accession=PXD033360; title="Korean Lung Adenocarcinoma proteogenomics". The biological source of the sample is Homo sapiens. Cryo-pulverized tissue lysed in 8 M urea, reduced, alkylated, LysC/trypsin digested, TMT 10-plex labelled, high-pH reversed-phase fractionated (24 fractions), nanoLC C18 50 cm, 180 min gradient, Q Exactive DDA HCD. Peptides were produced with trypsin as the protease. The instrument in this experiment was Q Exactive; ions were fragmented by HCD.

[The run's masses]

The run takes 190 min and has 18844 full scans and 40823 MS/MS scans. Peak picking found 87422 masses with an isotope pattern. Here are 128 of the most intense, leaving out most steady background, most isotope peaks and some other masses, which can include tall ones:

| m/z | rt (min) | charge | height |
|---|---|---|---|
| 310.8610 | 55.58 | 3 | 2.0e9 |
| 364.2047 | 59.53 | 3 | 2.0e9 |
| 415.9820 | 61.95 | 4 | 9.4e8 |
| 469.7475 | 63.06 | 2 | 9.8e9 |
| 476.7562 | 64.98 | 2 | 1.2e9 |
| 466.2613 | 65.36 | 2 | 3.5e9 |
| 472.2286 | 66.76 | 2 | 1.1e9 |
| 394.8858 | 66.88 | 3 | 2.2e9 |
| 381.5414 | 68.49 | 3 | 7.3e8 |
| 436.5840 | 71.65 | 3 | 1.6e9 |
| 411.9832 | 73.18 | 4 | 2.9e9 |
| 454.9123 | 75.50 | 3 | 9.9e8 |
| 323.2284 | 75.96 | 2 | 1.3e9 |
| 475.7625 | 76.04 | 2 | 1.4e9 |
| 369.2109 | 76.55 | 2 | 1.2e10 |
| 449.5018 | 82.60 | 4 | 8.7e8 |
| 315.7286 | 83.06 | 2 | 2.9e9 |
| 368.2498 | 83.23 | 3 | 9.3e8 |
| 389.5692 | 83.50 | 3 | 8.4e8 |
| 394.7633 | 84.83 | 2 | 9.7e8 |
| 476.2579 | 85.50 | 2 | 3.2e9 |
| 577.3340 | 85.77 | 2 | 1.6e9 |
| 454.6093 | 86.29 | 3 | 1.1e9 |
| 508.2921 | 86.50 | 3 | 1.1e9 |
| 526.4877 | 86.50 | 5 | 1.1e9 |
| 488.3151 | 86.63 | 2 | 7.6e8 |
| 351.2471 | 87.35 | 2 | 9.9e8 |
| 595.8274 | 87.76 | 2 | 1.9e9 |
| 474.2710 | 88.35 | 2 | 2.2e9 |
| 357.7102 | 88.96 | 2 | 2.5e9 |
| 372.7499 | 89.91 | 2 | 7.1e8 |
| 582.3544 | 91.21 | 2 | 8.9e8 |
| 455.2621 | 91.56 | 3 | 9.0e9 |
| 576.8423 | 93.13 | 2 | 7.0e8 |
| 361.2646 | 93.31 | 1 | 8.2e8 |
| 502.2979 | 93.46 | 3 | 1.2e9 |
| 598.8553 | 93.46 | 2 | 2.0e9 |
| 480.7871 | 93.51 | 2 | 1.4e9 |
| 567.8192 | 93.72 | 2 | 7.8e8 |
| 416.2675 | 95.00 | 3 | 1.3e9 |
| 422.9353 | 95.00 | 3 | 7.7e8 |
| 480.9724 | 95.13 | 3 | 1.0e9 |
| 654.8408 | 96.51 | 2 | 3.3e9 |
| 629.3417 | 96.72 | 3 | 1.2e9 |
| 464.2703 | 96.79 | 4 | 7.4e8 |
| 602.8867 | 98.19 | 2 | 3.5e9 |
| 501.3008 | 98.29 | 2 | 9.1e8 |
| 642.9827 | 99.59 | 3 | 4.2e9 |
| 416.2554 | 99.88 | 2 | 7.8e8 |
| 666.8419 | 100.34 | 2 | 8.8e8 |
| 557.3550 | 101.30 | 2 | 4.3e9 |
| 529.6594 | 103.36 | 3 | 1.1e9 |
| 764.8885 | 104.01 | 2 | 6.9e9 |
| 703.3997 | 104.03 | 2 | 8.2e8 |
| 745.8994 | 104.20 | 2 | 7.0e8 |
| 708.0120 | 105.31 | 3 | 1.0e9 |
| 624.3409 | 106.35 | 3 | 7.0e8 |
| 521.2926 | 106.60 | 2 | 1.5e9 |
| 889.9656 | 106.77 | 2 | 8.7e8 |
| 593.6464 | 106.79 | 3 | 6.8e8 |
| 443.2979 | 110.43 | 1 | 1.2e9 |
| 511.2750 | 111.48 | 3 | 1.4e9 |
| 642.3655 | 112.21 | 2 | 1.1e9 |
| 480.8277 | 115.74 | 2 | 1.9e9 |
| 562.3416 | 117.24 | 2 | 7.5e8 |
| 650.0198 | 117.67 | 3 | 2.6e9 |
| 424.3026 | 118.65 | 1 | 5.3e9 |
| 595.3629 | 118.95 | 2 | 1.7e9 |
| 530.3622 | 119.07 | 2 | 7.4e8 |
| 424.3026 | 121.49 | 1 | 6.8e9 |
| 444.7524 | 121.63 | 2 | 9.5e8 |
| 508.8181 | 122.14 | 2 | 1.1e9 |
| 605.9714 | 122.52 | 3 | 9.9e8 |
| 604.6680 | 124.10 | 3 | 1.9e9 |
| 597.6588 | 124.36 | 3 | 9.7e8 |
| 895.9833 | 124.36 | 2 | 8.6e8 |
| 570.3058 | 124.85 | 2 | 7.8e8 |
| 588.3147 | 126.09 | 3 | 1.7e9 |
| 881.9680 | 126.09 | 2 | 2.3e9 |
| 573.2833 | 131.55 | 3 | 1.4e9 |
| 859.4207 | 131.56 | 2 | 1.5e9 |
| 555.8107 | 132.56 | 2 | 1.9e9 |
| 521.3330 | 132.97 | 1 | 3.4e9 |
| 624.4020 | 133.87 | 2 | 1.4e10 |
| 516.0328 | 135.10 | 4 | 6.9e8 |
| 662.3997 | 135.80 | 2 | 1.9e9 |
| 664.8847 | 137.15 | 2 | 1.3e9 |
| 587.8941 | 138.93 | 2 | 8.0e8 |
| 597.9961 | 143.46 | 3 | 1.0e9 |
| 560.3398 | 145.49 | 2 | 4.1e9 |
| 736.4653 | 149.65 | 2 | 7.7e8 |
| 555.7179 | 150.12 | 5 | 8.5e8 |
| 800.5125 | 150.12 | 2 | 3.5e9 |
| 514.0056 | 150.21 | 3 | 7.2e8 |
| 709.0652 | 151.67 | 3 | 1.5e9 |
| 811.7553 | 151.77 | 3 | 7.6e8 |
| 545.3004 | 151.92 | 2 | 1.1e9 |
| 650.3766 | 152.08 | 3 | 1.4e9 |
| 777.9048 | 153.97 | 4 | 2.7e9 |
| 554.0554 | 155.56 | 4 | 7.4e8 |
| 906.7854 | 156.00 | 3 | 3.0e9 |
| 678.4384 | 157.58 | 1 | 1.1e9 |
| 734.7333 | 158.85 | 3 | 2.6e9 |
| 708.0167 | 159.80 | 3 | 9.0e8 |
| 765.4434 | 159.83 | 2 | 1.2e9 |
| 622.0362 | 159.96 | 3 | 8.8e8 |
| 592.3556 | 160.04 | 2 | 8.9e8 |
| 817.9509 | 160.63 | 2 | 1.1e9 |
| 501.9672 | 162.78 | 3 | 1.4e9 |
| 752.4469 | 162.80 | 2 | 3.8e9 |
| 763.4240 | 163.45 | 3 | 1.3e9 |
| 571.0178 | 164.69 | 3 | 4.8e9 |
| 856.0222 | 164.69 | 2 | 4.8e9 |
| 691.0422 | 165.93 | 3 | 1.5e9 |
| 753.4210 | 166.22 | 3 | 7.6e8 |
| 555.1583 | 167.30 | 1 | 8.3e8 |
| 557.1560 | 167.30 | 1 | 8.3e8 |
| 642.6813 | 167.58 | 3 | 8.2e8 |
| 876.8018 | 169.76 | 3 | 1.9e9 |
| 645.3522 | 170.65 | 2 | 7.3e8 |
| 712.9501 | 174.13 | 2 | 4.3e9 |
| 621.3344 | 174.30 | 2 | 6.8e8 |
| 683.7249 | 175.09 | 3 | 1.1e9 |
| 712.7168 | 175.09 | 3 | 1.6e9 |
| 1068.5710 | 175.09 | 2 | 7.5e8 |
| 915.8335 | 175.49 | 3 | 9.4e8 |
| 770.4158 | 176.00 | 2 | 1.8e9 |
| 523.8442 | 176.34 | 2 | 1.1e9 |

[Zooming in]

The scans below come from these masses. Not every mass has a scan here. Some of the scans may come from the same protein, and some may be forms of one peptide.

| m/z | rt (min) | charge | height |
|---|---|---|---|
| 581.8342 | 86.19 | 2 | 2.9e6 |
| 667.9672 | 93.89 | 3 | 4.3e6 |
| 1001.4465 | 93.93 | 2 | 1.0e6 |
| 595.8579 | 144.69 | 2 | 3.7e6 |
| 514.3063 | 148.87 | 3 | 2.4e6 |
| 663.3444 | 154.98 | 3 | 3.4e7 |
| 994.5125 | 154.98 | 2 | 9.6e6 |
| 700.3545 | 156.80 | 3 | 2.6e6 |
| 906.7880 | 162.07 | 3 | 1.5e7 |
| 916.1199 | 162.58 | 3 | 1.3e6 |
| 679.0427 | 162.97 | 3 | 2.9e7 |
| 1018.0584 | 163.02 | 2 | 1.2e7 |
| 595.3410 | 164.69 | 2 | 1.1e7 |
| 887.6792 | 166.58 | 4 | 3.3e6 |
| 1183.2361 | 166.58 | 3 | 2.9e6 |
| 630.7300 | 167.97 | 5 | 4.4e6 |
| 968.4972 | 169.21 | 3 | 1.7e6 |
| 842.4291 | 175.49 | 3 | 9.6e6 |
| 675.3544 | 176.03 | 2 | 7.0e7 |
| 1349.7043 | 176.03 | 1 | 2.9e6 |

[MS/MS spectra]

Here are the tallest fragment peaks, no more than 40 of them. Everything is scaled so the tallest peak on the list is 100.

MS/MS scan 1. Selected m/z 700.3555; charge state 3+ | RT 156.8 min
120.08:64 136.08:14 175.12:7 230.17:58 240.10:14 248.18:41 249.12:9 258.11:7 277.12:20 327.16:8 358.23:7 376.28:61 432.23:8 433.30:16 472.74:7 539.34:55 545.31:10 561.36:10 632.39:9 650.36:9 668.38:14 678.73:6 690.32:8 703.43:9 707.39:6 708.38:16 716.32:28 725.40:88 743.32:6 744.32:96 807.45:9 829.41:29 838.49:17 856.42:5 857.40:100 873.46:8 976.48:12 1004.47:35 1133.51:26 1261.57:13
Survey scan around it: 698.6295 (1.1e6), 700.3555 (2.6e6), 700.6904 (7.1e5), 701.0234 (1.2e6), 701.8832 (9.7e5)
Possible peptides: {"(tmt)-QN(-nh3)C(cam)ELFEQLGEYK(tmt)": "70%"}
Explained peaks: 376.28 y1 +K(tmt), 539.34 y2 +Y, 668.38 y3 +E, 725.40 y4 +G, 838.49 y5 +L, 358.23 b1 +(tmt)-Q, 744.32 b4 +N(-nh3)C(cam)E, 857.40 b5 +L, 1004.47 b6 +F, 1133.51 b7 +E, 1261.57 b8 +Q, 707.39 y4-H2O, 708.38 y4-NH3, 716.32 a4, 829.41 a5, 976.48 a6, 240.10 int(EQ-H2O), 249.12 int(FE-CO), 258.11 int(EQ), 277.12 int(FE), 120.08 immonium F, 136.08 immonium Y, 230.17 intact tag

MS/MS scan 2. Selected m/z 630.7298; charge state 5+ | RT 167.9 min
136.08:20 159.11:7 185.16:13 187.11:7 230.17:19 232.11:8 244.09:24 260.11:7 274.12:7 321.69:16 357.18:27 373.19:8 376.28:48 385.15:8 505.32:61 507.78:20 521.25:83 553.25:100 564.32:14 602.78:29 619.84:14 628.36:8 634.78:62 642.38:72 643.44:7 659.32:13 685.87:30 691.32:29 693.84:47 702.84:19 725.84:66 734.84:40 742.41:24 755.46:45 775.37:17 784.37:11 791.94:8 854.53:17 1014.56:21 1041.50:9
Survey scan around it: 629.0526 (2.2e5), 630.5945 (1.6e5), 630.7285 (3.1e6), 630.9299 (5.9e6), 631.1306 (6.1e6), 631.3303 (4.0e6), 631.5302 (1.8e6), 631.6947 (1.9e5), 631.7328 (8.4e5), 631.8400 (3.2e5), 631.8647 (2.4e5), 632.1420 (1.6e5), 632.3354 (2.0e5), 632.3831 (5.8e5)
Possible peptides: {"(tmt)-RM(ox)PC(cam)AEDYLSVVLN(deam)QLC(cam)VLHEK(tmt)": "70%", "(tmt)-RMP(ox)C(cam)AEDYLSVVLN(deam)QLC(cam)VLHEK(tmt)": "15%", "(tmt)-RM(ox)PC(cam)AEDYLSVVLNQ(deam)LC(cam)VLHEK(tmt)": "10%"}
Localization is not certain.
Explained peaks (top candidate): 376.28 y1 +K(tmt), 505.32 y2 +E, 642.38 y3 +H, 321.69 y3++, 755.46 y4 +L, 854.53 y5 +V, 1014.56 y6 +C(cam), 507.78 y6++, 564.32 y7++ +L, 628.36 y8++ +Q, 685.87 y9++ +N(deam), 742.41 y10++ +L, 791.94 y11++ +V, 553.25 b7++, 634.78 b8++ +Y, 691.32 b9++ +L, 734.84 b10++ +S, 784.37 b11++ +V, 619.84 y8-NH3++, 1041.50 b7-CH4SO, 725.84 b10-H2O++, 775.37 b11-H2O++, 159.11 int(SV-CO), 187.11 int(SV), 232.11 int(C(cam)V-CO), 244.09 int(N(deam)Q), 260.11 int(C(cam)V), 274.12 int(LC(cam)), 357.18 int(LN(deam)Q), 373.19 int(LC(cam)V), 136.08 immonium Y, 230.17 intact tag

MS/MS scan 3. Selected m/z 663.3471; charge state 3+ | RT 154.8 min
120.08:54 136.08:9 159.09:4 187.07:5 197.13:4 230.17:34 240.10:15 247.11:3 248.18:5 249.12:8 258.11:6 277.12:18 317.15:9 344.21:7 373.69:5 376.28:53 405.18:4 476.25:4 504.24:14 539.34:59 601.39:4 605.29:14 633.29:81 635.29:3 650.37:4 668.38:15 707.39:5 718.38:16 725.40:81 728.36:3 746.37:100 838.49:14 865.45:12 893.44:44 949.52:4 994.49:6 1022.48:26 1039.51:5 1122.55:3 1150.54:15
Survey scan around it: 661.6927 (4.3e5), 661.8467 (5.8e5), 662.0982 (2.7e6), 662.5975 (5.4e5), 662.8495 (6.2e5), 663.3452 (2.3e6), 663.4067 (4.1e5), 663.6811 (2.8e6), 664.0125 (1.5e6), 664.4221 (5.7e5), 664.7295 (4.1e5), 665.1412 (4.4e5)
Possible peptides: {"(tmt)-NC(cam)ELFEQLGEYK(tmt)": "99%"}
Explained peaks: 376.28 y1 +K(tmt), 539.34 y2 +Y, 668.38 y3 +E, 725.40 y4 +G, 838.49 y5 +L, 344.21 b1 +(tmt)-N, 504.24 b2 +C(cam), 633.29 b3 +E, 746.37 b4 +L, 893.44 b5 +F, 1022.48 b6 +E, 1150.54 b7 +Q, 650.37 y3-H2O, 707.39 y4-H2O, 949.52 y6-NH3, 728.36 b4-H2O, 476.25 a2, 605.29 a3, 718.38 a4, 865.45 a5, 994.49 a6, 1122.55 a7, 187.07 int(GE), 240.10 int(EQ-H2O), 249.12 int(FE-CO), 258.11 int(EQ), 277.12 int(FE), 405.18 int(FEQ), 120.08 immonium F, 136.08 immonium Y, 230.17 intact tag

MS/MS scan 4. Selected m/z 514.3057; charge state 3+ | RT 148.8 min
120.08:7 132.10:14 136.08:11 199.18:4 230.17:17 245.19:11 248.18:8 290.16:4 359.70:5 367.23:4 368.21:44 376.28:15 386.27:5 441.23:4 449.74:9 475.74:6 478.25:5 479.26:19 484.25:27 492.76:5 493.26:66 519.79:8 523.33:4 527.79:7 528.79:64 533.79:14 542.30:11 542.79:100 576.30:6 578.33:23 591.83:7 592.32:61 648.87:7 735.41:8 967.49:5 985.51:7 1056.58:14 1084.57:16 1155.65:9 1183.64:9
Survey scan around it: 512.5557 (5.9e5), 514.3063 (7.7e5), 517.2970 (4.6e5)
Possible peptides: {"(tmt)-RHPDYSVVLLL": "99%"}
Explained peaks: 132.10 y1 +L, 245.19 y2 +L, 1155.65 y10, 578.33 y10++, 386.27 b1 +(tmt)-R, 523.33 b2 +H, 735.41 b4 +PD, 368.21 b4++, 449.74 b5++ +Y, 985.51 b6 +S, 493.26 b6++, 1084.57 b7 +V, 542.79 b7++, 1183.64 b8 +V, 592.32 b8++, 648.87 b9++ +L, 359.70 b4-NH3++, 441.23 b5-NH3++, 967.49 b6-H2O, 484.25 b6-H2O++, 533.79 b7-H2O++, 1056.58 a7, 136.08 immonium Y, 230.17 intact tag

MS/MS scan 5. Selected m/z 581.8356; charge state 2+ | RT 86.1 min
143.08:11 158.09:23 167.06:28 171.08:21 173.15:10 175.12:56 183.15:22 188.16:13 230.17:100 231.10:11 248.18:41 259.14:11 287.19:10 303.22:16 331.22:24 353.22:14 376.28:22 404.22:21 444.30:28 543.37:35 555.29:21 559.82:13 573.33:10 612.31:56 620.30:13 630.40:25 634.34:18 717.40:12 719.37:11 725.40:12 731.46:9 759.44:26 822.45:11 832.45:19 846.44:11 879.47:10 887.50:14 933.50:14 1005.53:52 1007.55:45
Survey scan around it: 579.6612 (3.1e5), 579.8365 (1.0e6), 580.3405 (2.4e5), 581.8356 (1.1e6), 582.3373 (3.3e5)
Possible peptides: {"(tmt)-TDLSIQTR": "85%"}
Explained peaks: 175.12 y1 +R, 404.22 y3 +QT, 832.45 y7, 331.22 b1 +(tmt)-T, 759.44 b5, 887.50 b6 +Q, 158.09 y1-NH3, 259.14 y2-NH3, 303.22 a1, 573.33 precursor-NH3++, 230.17 intact tag

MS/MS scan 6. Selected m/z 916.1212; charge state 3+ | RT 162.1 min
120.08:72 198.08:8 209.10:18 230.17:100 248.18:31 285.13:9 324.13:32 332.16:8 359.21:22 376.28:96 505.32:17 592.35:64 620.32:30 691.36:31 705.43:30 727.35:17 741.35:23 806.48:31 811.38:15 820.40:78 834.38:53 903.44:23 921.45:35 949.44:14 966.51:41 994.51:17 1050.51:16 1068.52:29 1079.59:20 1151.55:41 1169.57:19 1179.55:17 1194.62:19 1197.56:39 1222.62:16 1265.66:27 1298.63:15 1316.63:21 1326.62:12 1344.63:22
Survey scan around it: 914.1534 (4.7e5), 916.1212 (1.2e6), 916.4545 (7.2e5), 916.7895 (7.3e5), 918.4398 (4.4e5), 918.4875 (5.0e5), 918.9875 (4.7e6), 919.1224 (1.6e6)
Possible peptides: {"(tmt)-EFNAETFT(fo)FHADIC(cam)TLSEK(tmt)": "85%"}
Explained peaks: 376.28 y1 +K(tmt), 505.32 y2 +E, 592.35 y3 +S, 705.43 y4 +L, 806.48 y5 +T, 966.51 y6 +C(cam), 1079.59 y7 +I, 1194.62 y8 +D, 1265.66 y9 +A, 359.21 b1 +(tmt)-E, 620.32 b3 +FN, 691.36 b4 +A, 820.40 b5 +E, 921.45 b6 +T, 1068.52 b7 +F, 1197.56 b8 +T(fo), 1344.63 b9 +F, 741.35 b10++ +H, 834.38 b12++ +AD, 903.44 b6-H2O, 1050.51 b7-H2O, 1179.55 b8-H2O, 1326.62 b9-H2O, 1169.57 a8, 1316.63 a9, 209.10 int(HA), 285.13 int(FH), 324.13 int(HAD), 120.08 immonium F, 230.17 intact tag

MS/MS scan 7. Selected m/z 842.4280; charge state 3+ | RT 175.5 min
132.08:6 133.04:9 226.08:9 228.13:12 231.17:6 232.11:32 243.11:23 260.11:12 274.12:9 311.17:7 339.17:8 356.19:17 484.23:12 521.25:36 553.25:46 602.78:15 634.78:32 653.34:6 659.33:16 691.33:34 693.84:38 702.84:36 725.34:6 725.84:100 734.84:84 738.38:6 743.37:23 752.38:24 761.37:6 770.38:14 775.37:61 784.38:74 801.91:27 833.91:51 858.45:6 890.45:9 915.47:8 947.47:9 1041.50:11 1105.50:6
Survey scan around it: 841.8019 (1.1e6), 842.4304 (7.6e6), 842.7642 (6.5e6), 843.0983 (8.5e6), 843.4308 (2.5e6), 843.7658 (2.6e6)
Possible peptides: {"(tmt)-RM(ox)PC(cam)AEDYLSVVLNQLC(cam)VL": "80%", "(tmt)-RMP(ox)C(cam)AEDYLSVVLNQLC(cam)VL": "15%"}
Localization is not certain.
Explained peaks (top candidate): 231.17 y2 +VL, 1105.50 b7, 553.25 b7++, 634.78 b8++ +Y, 691.33 b9++ +L, 734.84 b10++ +S, 784.38 b11++ +V, 833.91 b12++ +V, 890.45 b13++ +L, 947.47 b14++ +N, 1041.50 b7-CH4SO, 725.84 b10-H2O++, 775.37 b11-H2O++, 228.13 int(LN), 232.11 int(C(cam)V-CO), 243.11 int(NQ), 260.11 int(C(cam)V), 274.12 int(LC(cam)), 356.19 int(LNQ), 133.04 immonium C(cam)

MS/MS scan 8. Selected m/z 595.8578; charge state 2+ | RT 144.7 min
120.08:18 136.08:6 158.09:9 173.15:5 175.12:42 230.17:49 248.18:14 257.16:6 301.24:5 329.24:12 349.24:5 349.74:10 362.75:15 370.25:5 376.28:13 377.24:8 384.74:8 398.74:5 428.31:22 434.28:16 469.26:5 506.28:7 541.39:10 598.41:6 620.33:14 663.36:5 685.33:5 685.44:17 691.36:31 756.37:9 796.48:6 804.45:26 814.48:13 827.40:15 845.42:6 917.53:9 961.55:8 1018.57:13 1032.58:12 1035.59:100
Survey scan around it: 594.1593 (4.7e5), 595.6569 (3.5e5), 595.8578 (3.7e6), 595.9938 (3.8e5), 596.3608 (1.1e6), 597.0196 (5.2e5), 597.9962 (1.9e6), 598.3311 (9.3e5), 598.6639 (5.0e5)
Possible peptides: {"(tmt)-FQ(deam)NALLVR": "50%", "(tmt)-FQ(deam)NALIVR": "50%"}
I/L variants: identical fragment masses.
Explained peaks (top candidate): 175.12 y1 +R, 685.44 y6, 814.48 y7 +Q(deam), 377.24 b1 +(tmt)-F, 506.28 b2 +Q(deam), 620.33 b3 +N, 691.36 b4 +A, 804.45 b5 +L, 917.53 b6 +L, 158.09 y1-NH3, 257.16 y2-NH3, 370.25 y3-NH3, 349.24 a1, 663.36 a4, 120.08 immonium F, 230.17 intact tag

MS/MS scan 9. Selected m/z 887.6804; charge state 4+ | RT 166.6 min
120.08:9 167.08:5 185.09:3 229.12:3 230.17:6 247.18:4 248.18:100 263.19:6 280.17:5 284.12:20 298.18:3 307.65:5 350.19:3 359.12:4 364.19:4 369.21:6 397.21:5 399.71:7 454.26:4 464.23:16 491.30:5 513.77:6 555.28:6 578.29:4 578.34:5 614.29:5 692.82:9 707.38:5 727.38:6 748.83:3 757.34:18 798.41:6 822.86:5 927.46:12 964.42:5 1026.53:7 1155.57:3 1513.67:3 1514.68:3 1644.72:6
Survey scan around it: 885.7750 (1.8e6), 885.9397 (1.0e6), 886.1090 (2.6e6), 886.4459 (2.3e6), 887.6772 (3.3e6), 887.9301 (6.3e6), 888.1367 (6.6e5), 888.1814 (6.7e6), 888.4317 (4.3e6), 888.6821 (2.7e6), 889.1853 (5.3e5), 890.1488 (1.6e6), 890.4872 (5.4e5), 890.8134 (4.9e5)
Possible peptides: {"(tmt)-SHC(cam)IAEVENDEMPADLPSLAADFVESK(tmt)D": "99%"}
Explained peaks: 491.30 y2 +K(tmt)D, 578.34 y3 +S, 707.38 y4 +E, 454.26 b2 +(tmt)-SH, 614.29 b3 +C(cam), 307.65 b3++, 727.38 b4 +I, 364.19 b4++, 798.41 b5 +A, 399.71 b5++, 927.46 b6 +E, 464.23 b6++, 1026.53 b7 +V, 513.77 b7++, 1155.57 b8 +E, 578.29 b8++, 692.82 b10++ +ND, 1513.67 b11 +E, 757.34 b11++, 1644.72 b12 +M, 822.86 b12++, 964.42 b15++ +PAD, 748.83 b11-NH3++, 167.08 int(PS-H2O), 185.09 int(PS), 229.12 int(EV), 280.17 int(LPS-H2O), 284.12 int(PAD), 298.18 int(LPS), 359.12 int(END), 369.21 int(PSLA), 397.21 int(PADL), 555.28 int(PSLAAD), 120.08 immonium F, 230.17 intact tag, 1514.68 b11 isotope

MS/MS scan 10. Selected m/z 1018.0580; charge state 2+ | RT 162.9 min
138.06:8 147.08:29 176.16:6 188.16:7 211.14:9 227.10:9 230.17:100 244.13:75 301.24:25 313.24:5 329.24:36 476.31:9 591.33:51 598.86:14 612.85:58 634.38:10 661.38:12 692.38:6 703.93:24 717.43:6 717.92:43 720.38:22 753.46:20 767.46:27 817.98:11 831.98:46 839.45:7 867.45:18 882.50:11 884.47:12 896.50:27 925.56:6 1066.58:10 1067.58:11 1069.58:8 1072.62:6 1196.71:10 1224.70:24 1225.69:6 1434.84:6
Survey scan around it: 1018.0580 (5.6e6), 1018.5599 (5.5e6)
Possible peptides: {"(tmt)-VFDEFK(tmt)PLVEEPQ": "99%"}
Explained peaks: 147.08 y1 +Q, 244.13 y2 +P, 329.24 b1 +(tmt)-V, 476.31 b2 +F, 591.33 b3 +D, 720.38 b4 +E, 867.45 b5 +F, 1224.70 b6 +K(tmt), 612.85 b6++, 661.38 b7++ +P, 1434.84 b8 +L, 717.92 b8++, 767.46 b9++ +V, 831.98 b10++ +E, 896.50 b11++ +E, 227.10 y2-NH3, 301.24 a1, 692.38 a4, 839.45 a5, 1196.71 a6, 211.14 int(PL), 634.38 int(EFK(tmt)), 230.17 intact tag

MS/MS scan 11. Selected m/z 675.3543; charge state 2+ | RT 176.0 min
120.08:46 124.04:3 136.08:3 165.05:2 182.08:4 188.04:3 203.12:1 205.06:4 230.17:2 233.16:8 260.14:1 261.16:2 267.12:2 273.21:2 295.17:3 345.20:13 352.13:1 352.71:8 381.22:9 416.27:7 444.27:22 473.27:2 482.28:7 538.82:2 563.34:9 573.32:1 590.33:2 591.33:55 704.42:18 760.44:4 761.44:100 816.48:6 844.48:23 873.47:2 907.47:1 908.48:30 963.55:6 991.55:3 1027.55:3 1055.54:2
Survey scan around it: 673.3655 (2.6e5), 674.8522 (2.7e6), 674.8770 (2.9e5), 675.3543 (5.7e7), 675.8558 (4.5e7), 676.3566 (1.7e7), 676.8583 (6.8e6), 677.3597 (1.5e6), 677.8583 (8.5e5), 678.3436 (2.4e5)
Possible peptides: {"(tmt)-DVFLGM(ox)FLY": "99%"}
Explained peaks: 182.08 y1 +Y, 295.17 y2 +L, 345.20 b1 +(tmt)-D, 444.27 b2 +V, 591.33 b3 +F, 704.42 b4 +L, 761.44 b5 +G, 908.48 b6 +M(ox), 1055.54 b7 +F, 573.32 b3-H2O, 844.48 b6-CH4SO, 991.55 b7-CH4SO, 416.27 a2, 563.34 a3, 1027.55 a7, 205.06 int(GM(ox)), 233.16 int(FL-CO), 261.16 int(FL), 352.13 int(GM(ox)F), 120.08 immonium F, 136.08 immonium Y, 230.17 intact tag

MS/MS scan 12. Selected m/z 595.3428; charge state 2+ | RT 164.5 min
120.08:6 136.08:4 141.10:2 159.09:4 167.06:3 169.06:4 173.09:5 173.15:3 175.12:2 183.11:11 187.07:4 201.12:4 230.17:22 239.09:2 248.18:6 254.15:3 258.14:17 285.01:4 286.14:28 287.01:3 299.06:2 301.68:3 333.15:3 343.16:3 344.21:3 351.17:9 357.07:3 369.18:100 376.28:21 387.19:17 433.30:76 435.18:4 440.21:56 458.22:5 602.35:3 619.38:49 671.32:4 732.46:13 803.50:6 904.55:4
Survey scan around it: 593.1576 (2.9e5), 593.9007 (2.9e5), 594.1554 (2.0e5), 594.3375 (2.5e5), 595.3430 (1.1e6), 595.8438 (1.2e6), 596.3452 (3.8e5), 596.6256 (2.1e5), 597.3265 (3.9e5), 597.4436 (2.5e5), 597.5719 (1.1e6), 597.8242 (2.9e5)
Possible peptides: {"(tmt)-LFELADPR": "30%"}
Explained peaks: 175.12 y1 +R, 619.38 b3 +(tmt)-LFE, 732.46 b4 +L, 803.50 b5 +A, 120.08 immonium F, 230.17 intact tag

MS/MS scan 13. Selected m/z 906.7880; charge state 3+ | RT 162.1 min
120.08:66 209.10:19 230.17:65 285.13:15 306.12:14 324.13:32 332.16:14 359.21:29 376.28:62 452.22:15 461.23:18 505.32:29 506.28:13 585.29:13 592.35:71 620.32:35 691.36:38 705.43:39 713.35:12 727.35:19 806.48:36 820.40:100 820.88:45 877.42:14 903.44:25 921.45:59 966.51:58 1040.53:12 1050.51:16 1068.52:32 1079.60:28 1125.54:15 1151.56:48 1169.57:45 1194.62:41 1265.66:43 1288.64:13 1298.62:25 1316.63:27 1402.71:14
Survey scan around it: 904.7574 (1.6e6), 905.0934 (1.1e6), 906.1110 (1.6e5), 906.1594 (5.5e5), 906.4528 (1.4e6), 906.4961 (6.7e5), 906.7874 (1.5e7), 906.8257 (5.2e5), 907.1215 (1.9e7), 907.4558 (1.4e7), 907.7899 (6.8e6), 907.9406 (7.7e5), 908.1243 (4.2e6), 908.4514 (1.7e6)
Against scan 6, the neutral mass is about 28.00 Da lighter. Shared peaks include that scan's y2, y3, y4, y5, y6, y7, y8 and y9. Moved by the same mass, divided by the ion's charge: scan 6's b8 to 1169.57, b9 to 1316.63, b10++ to 727.35.
Possible peptides: {"(tmt)-EFNAETFTFHADIC(cam)TLSEK(tmt)": "99%"}
Explained peaks: 376.28 y1 +K(tmt), 505.32 y2 +E, 592.35 y3 +S, 705.43 y4 +L, 806.48 y5 +T, 966.51 y6 +C(cam), 1079.60 y7 +I, 1194.62 y8 +D, 1265.66 y9 +A, 1402.71 y10 +H, 359.21 b1 +(tmt)-E, 506.28 b2 +F, 620.32 b3 +N, 691.36 b4 +A, 820.40 b5 +E, 921.45 b6 +T, 1068.52 b7 +F, 1169.57 b8 +T, 1316.63 b9 +F, 727.35 b10++ +H, 903.44 b6-H2O, 1050.51 b7-H2O, 1151.56 b8-H2O, 1298.62 b9-H2O, 1040.53 a7, 1288.64 a9, 209.10 int(HA), 285.13 int(FH), 324.13 int(HAD), 120.08 immonium F, 230.17 intact tag

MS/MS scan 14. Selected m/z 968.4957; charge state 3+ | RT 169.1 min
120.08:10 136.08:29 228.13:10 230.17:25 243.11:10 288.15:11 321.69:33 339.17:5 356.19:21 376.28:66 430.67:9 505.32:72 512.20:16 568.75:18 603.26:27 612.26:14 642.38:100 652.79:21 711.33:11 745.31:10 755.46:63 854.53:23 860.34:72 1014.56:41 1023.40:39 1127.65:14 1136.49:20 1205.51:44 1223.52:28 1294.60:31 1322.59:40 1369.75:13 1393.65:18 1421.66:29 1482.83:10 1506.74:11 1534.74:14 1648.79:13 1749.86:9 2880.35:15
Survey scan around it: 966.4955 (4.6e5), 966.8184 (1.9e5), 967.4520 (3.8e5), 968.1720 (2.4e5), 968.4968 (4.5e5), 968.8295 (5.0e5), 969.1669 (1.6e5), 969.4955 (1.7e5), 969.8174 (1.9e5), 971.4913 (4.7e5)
Possible peptides: {"RMPC(cam)AEDYLSVVLNQLC(cam)VLHEK(tmt)": "99%"}
Explained peaks: 376.28 y1 +K(tmt), 505.32 y2 +E, 642.38 y3 +H, 321.69 y3++, 755.46 y4 +L, 854.53 y5 +V, 1014.56 y6 +C(cam), 1127.65 y7 +L, 1369.75 y9 +NQ, 1482.83 y10 +L, 288.15 b2 +RM, 745.31 b6, 860.34 b7 +D, 430.67 b7++, 1023.40 b8 +Y, 512.20 b8++, 1136.49 b9 +L, 568.75 b9++, 1223.52 b10 +S, 612.26 b10++, 1322.59 b11 +V, 1421.66 b12 +V, 711.33 b12++, 1534.74 b13 +L, 1648.79 b14 +N, 1205.51 b10-H2O, 603.26 b10-H2O++, 652.79 b11-H2O++, 1294.60 a11, 1393.65 a12, 1506.74 a13, 228.13 int(LN), 243.11 int(NQ), 356.19 int(LNQ), 136.08 immonium Y, 230.17 intact tag

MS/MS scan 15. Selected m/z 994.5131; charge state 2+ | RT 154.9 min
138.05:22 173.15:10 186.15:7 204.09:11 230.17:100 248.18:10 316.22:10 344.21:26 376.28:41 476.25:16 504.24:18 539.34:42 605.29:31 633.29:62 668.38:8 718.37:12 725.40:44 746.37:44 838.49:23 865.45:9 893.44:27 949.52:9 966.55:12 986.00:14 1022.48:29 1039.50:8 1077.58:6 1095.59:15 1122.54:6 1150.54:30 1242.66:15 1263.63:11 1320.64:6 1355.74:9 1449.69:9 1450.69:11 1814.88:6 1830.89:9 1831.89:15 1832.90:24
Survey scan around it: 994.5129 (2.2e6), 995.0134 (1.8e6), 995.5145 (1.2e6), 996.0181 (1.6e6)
The same neutral mass as scan 3, in a different charge state and at about the same time. Shared peaks include scan 3's b5, b6, b7, y1, y2, y3, y4 and y5.
Possible peptides: {"(tmt)-NC(cam)ELFEQLGEYK(tmt)": "99%"}
Explained peaks: 376.28 y1 +K(tmt), 539.34 y2 +Y, 668.38 y3 +E, 725.40 y4 +G, 838.49 y5 +L, 966.55 y6 +Q, 1095.59 y7 +E, 1242.66 y8 +F, 1355.74 y9 +L, 344.21 b1 +(tmt)-N, 504.24 b2 +C(cam), 633.29 b3 +E, 746.37 b4 +L, 893.44 b5 +F, 1022.48 b6 +E, 1150.54 b7 +Q, 1263.63 b8 +L, 1320.64 b9 +G, 1449.69 b10 +E, 949.52 y6-NH3, 1077.58 y7-H2O, 316.22 a1, 476.25 a2, 605.29 a3, 718.37 a4, 865.45 a5, 1122.54 a7, 986.00 precursor-NH3++, 230.17 intact tag, 1450.69 b10 isotope

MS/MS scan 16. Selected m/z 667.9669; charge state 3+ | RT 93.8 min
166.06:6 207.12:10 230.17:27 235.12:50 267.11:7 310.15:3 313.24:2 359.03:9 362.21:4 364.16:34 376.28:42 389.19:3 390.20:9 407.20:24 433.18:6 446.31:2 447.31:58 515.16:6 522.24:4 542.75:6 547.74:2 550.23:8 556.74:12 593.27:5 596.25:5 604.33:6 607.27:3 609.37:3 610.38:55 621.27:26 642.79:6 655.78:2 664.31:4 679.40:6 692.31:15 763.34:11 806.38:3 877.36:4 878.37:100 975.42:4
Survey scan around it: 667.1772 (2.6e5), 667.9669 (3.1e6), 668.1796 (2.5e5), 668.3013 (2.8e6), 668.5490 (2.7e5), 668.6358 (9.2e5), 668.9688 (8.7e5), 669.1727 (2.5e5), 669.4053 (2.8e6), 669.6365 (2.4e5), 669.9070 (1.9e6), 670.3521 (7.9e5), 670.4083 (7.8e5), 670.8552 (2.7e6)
Possible peptides: {"(tmt)-C(cam)C(cam)AAADPHEC(triox)YAK(tmt)": "85%"}
Explained peaks: 376.28 y1 +K(tmt), 447.31 y2 +A, 610.38 y3 +Y, 390.20 b1 +(tmt)-C(cam), 550.23 b2 +C(cam), 621.27 b3 +A, 692.31 b4 +A, 763.34 b5 +A, 878.37 b6 +D, 975.42 b7 +P, 556.74 b8++ +H, 547.74 b8-H2O++, 362.21 a1, 522.24 a2, 593.27 a3, 664.31 a4, 207.12 int(PH-CO), 235.12 int(PH), 267.11 int(HE), 364.16 int(PHE), 515.16 int(PHEC(triox)), 230.17 intact tag

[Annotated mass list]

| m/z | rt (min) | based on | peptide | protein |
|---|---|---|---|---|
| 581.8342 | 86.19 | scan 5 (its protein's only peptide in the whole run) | (tmt)-TDLSIQTR | DNAH12 (rests on one peptide) |
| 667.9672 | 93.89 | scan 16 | (tmt)-C(cam)C(cam)AAADPHEC(triox)YAK(tmt) | ALB |
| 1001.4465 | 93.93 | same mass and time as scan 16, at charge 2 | (tmt)-C(cam)C(cam)AAADPHEC(triox)YAK(tmt) | ALB |
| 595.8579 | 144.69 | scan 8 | (tmt)-FQ(deam)NALLVR (I or L uncertain) | ALB |
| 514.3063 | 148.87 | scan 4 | (tmt)-RHPDYSVVLLL | ALB |
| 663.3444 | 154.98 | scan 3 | (tmt)-NC(cam)ELFEQLGEYK(tmt) | ALB |
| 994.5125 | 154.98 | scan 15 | (tmt)-NC(cam)ELFEQLGEYK(tmt) | ALB |
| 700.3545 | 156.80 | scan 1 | (tmt)-QN(-nh3)C(cam)ELFEQLGEYK(tmt) (uncertain) | ALB, if the peptide is right |
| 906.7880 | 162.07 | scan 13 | (tmt)-EFNAETFTFHADIC(cam)TLSEK(tmt) | ALB |
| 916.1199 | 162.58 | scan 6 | (tmt)-EFNAETFT(fo)FHADIC(cam)TLSEK(tmt) | ALB |
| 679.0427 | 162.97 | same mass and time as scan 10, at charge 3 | (tmt)-VFDEFK(tmt)PLVEEPQ | ALB |
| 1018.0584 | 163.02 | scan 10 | (tmt)-VFDEFK(tmt)PLVEEPQ | ALB |
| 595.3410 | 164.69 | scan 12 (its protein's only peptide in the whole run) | (tmt)-LFELADPR (only a guess) | KREMEN2, if the peptide is right (rests on one peptide) |
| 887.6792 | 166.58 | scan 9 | (tmt)-SHC(cam)IAEVENDEMPADLPSLAADFVESK(tmt)D | ALB |
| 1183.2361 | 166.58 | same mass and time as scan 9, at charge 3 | (tmt)-SHC(cam)IAEVENDEMPADLPSLAADFVESK(tmt)D | ALB |
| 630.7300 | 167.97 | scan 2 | (tmt)-RM(ox)PC(cam)AEDYLSVVLN(deam)QLC(cam)VLHEK(tmt) (site uncertain) | ALB |
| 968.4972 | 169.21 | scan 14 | RMPC(cam)AEDYLSVVLNQLC(cam)VLHEK(tmt) | ALB |
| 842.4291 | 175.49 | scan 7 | (tmt)-RM(ox)PC(cam)AEDYLSVVLNQLC(cam)VL (site uncertain) | ALB |
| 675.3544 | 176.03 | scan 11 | (tmt)-DVFLGM(ox)FLY | ALB |
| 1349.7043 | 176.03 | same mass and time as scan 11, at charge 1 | (tmt)-DVFLGM(ox)FLY | ALB |

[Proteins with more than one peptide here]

- Scans 2, 3, 4, 6, 7, 8, 9, 10, 11, 13, 14, 15 and 16: 10 peptides of Albumin (ALB, P02768). These scans cover residues 311-338, 348-356, 361-371, 384-409, 415-434, 469-490 and 525-543 of its 609 residues. Scan 1 may belong here too.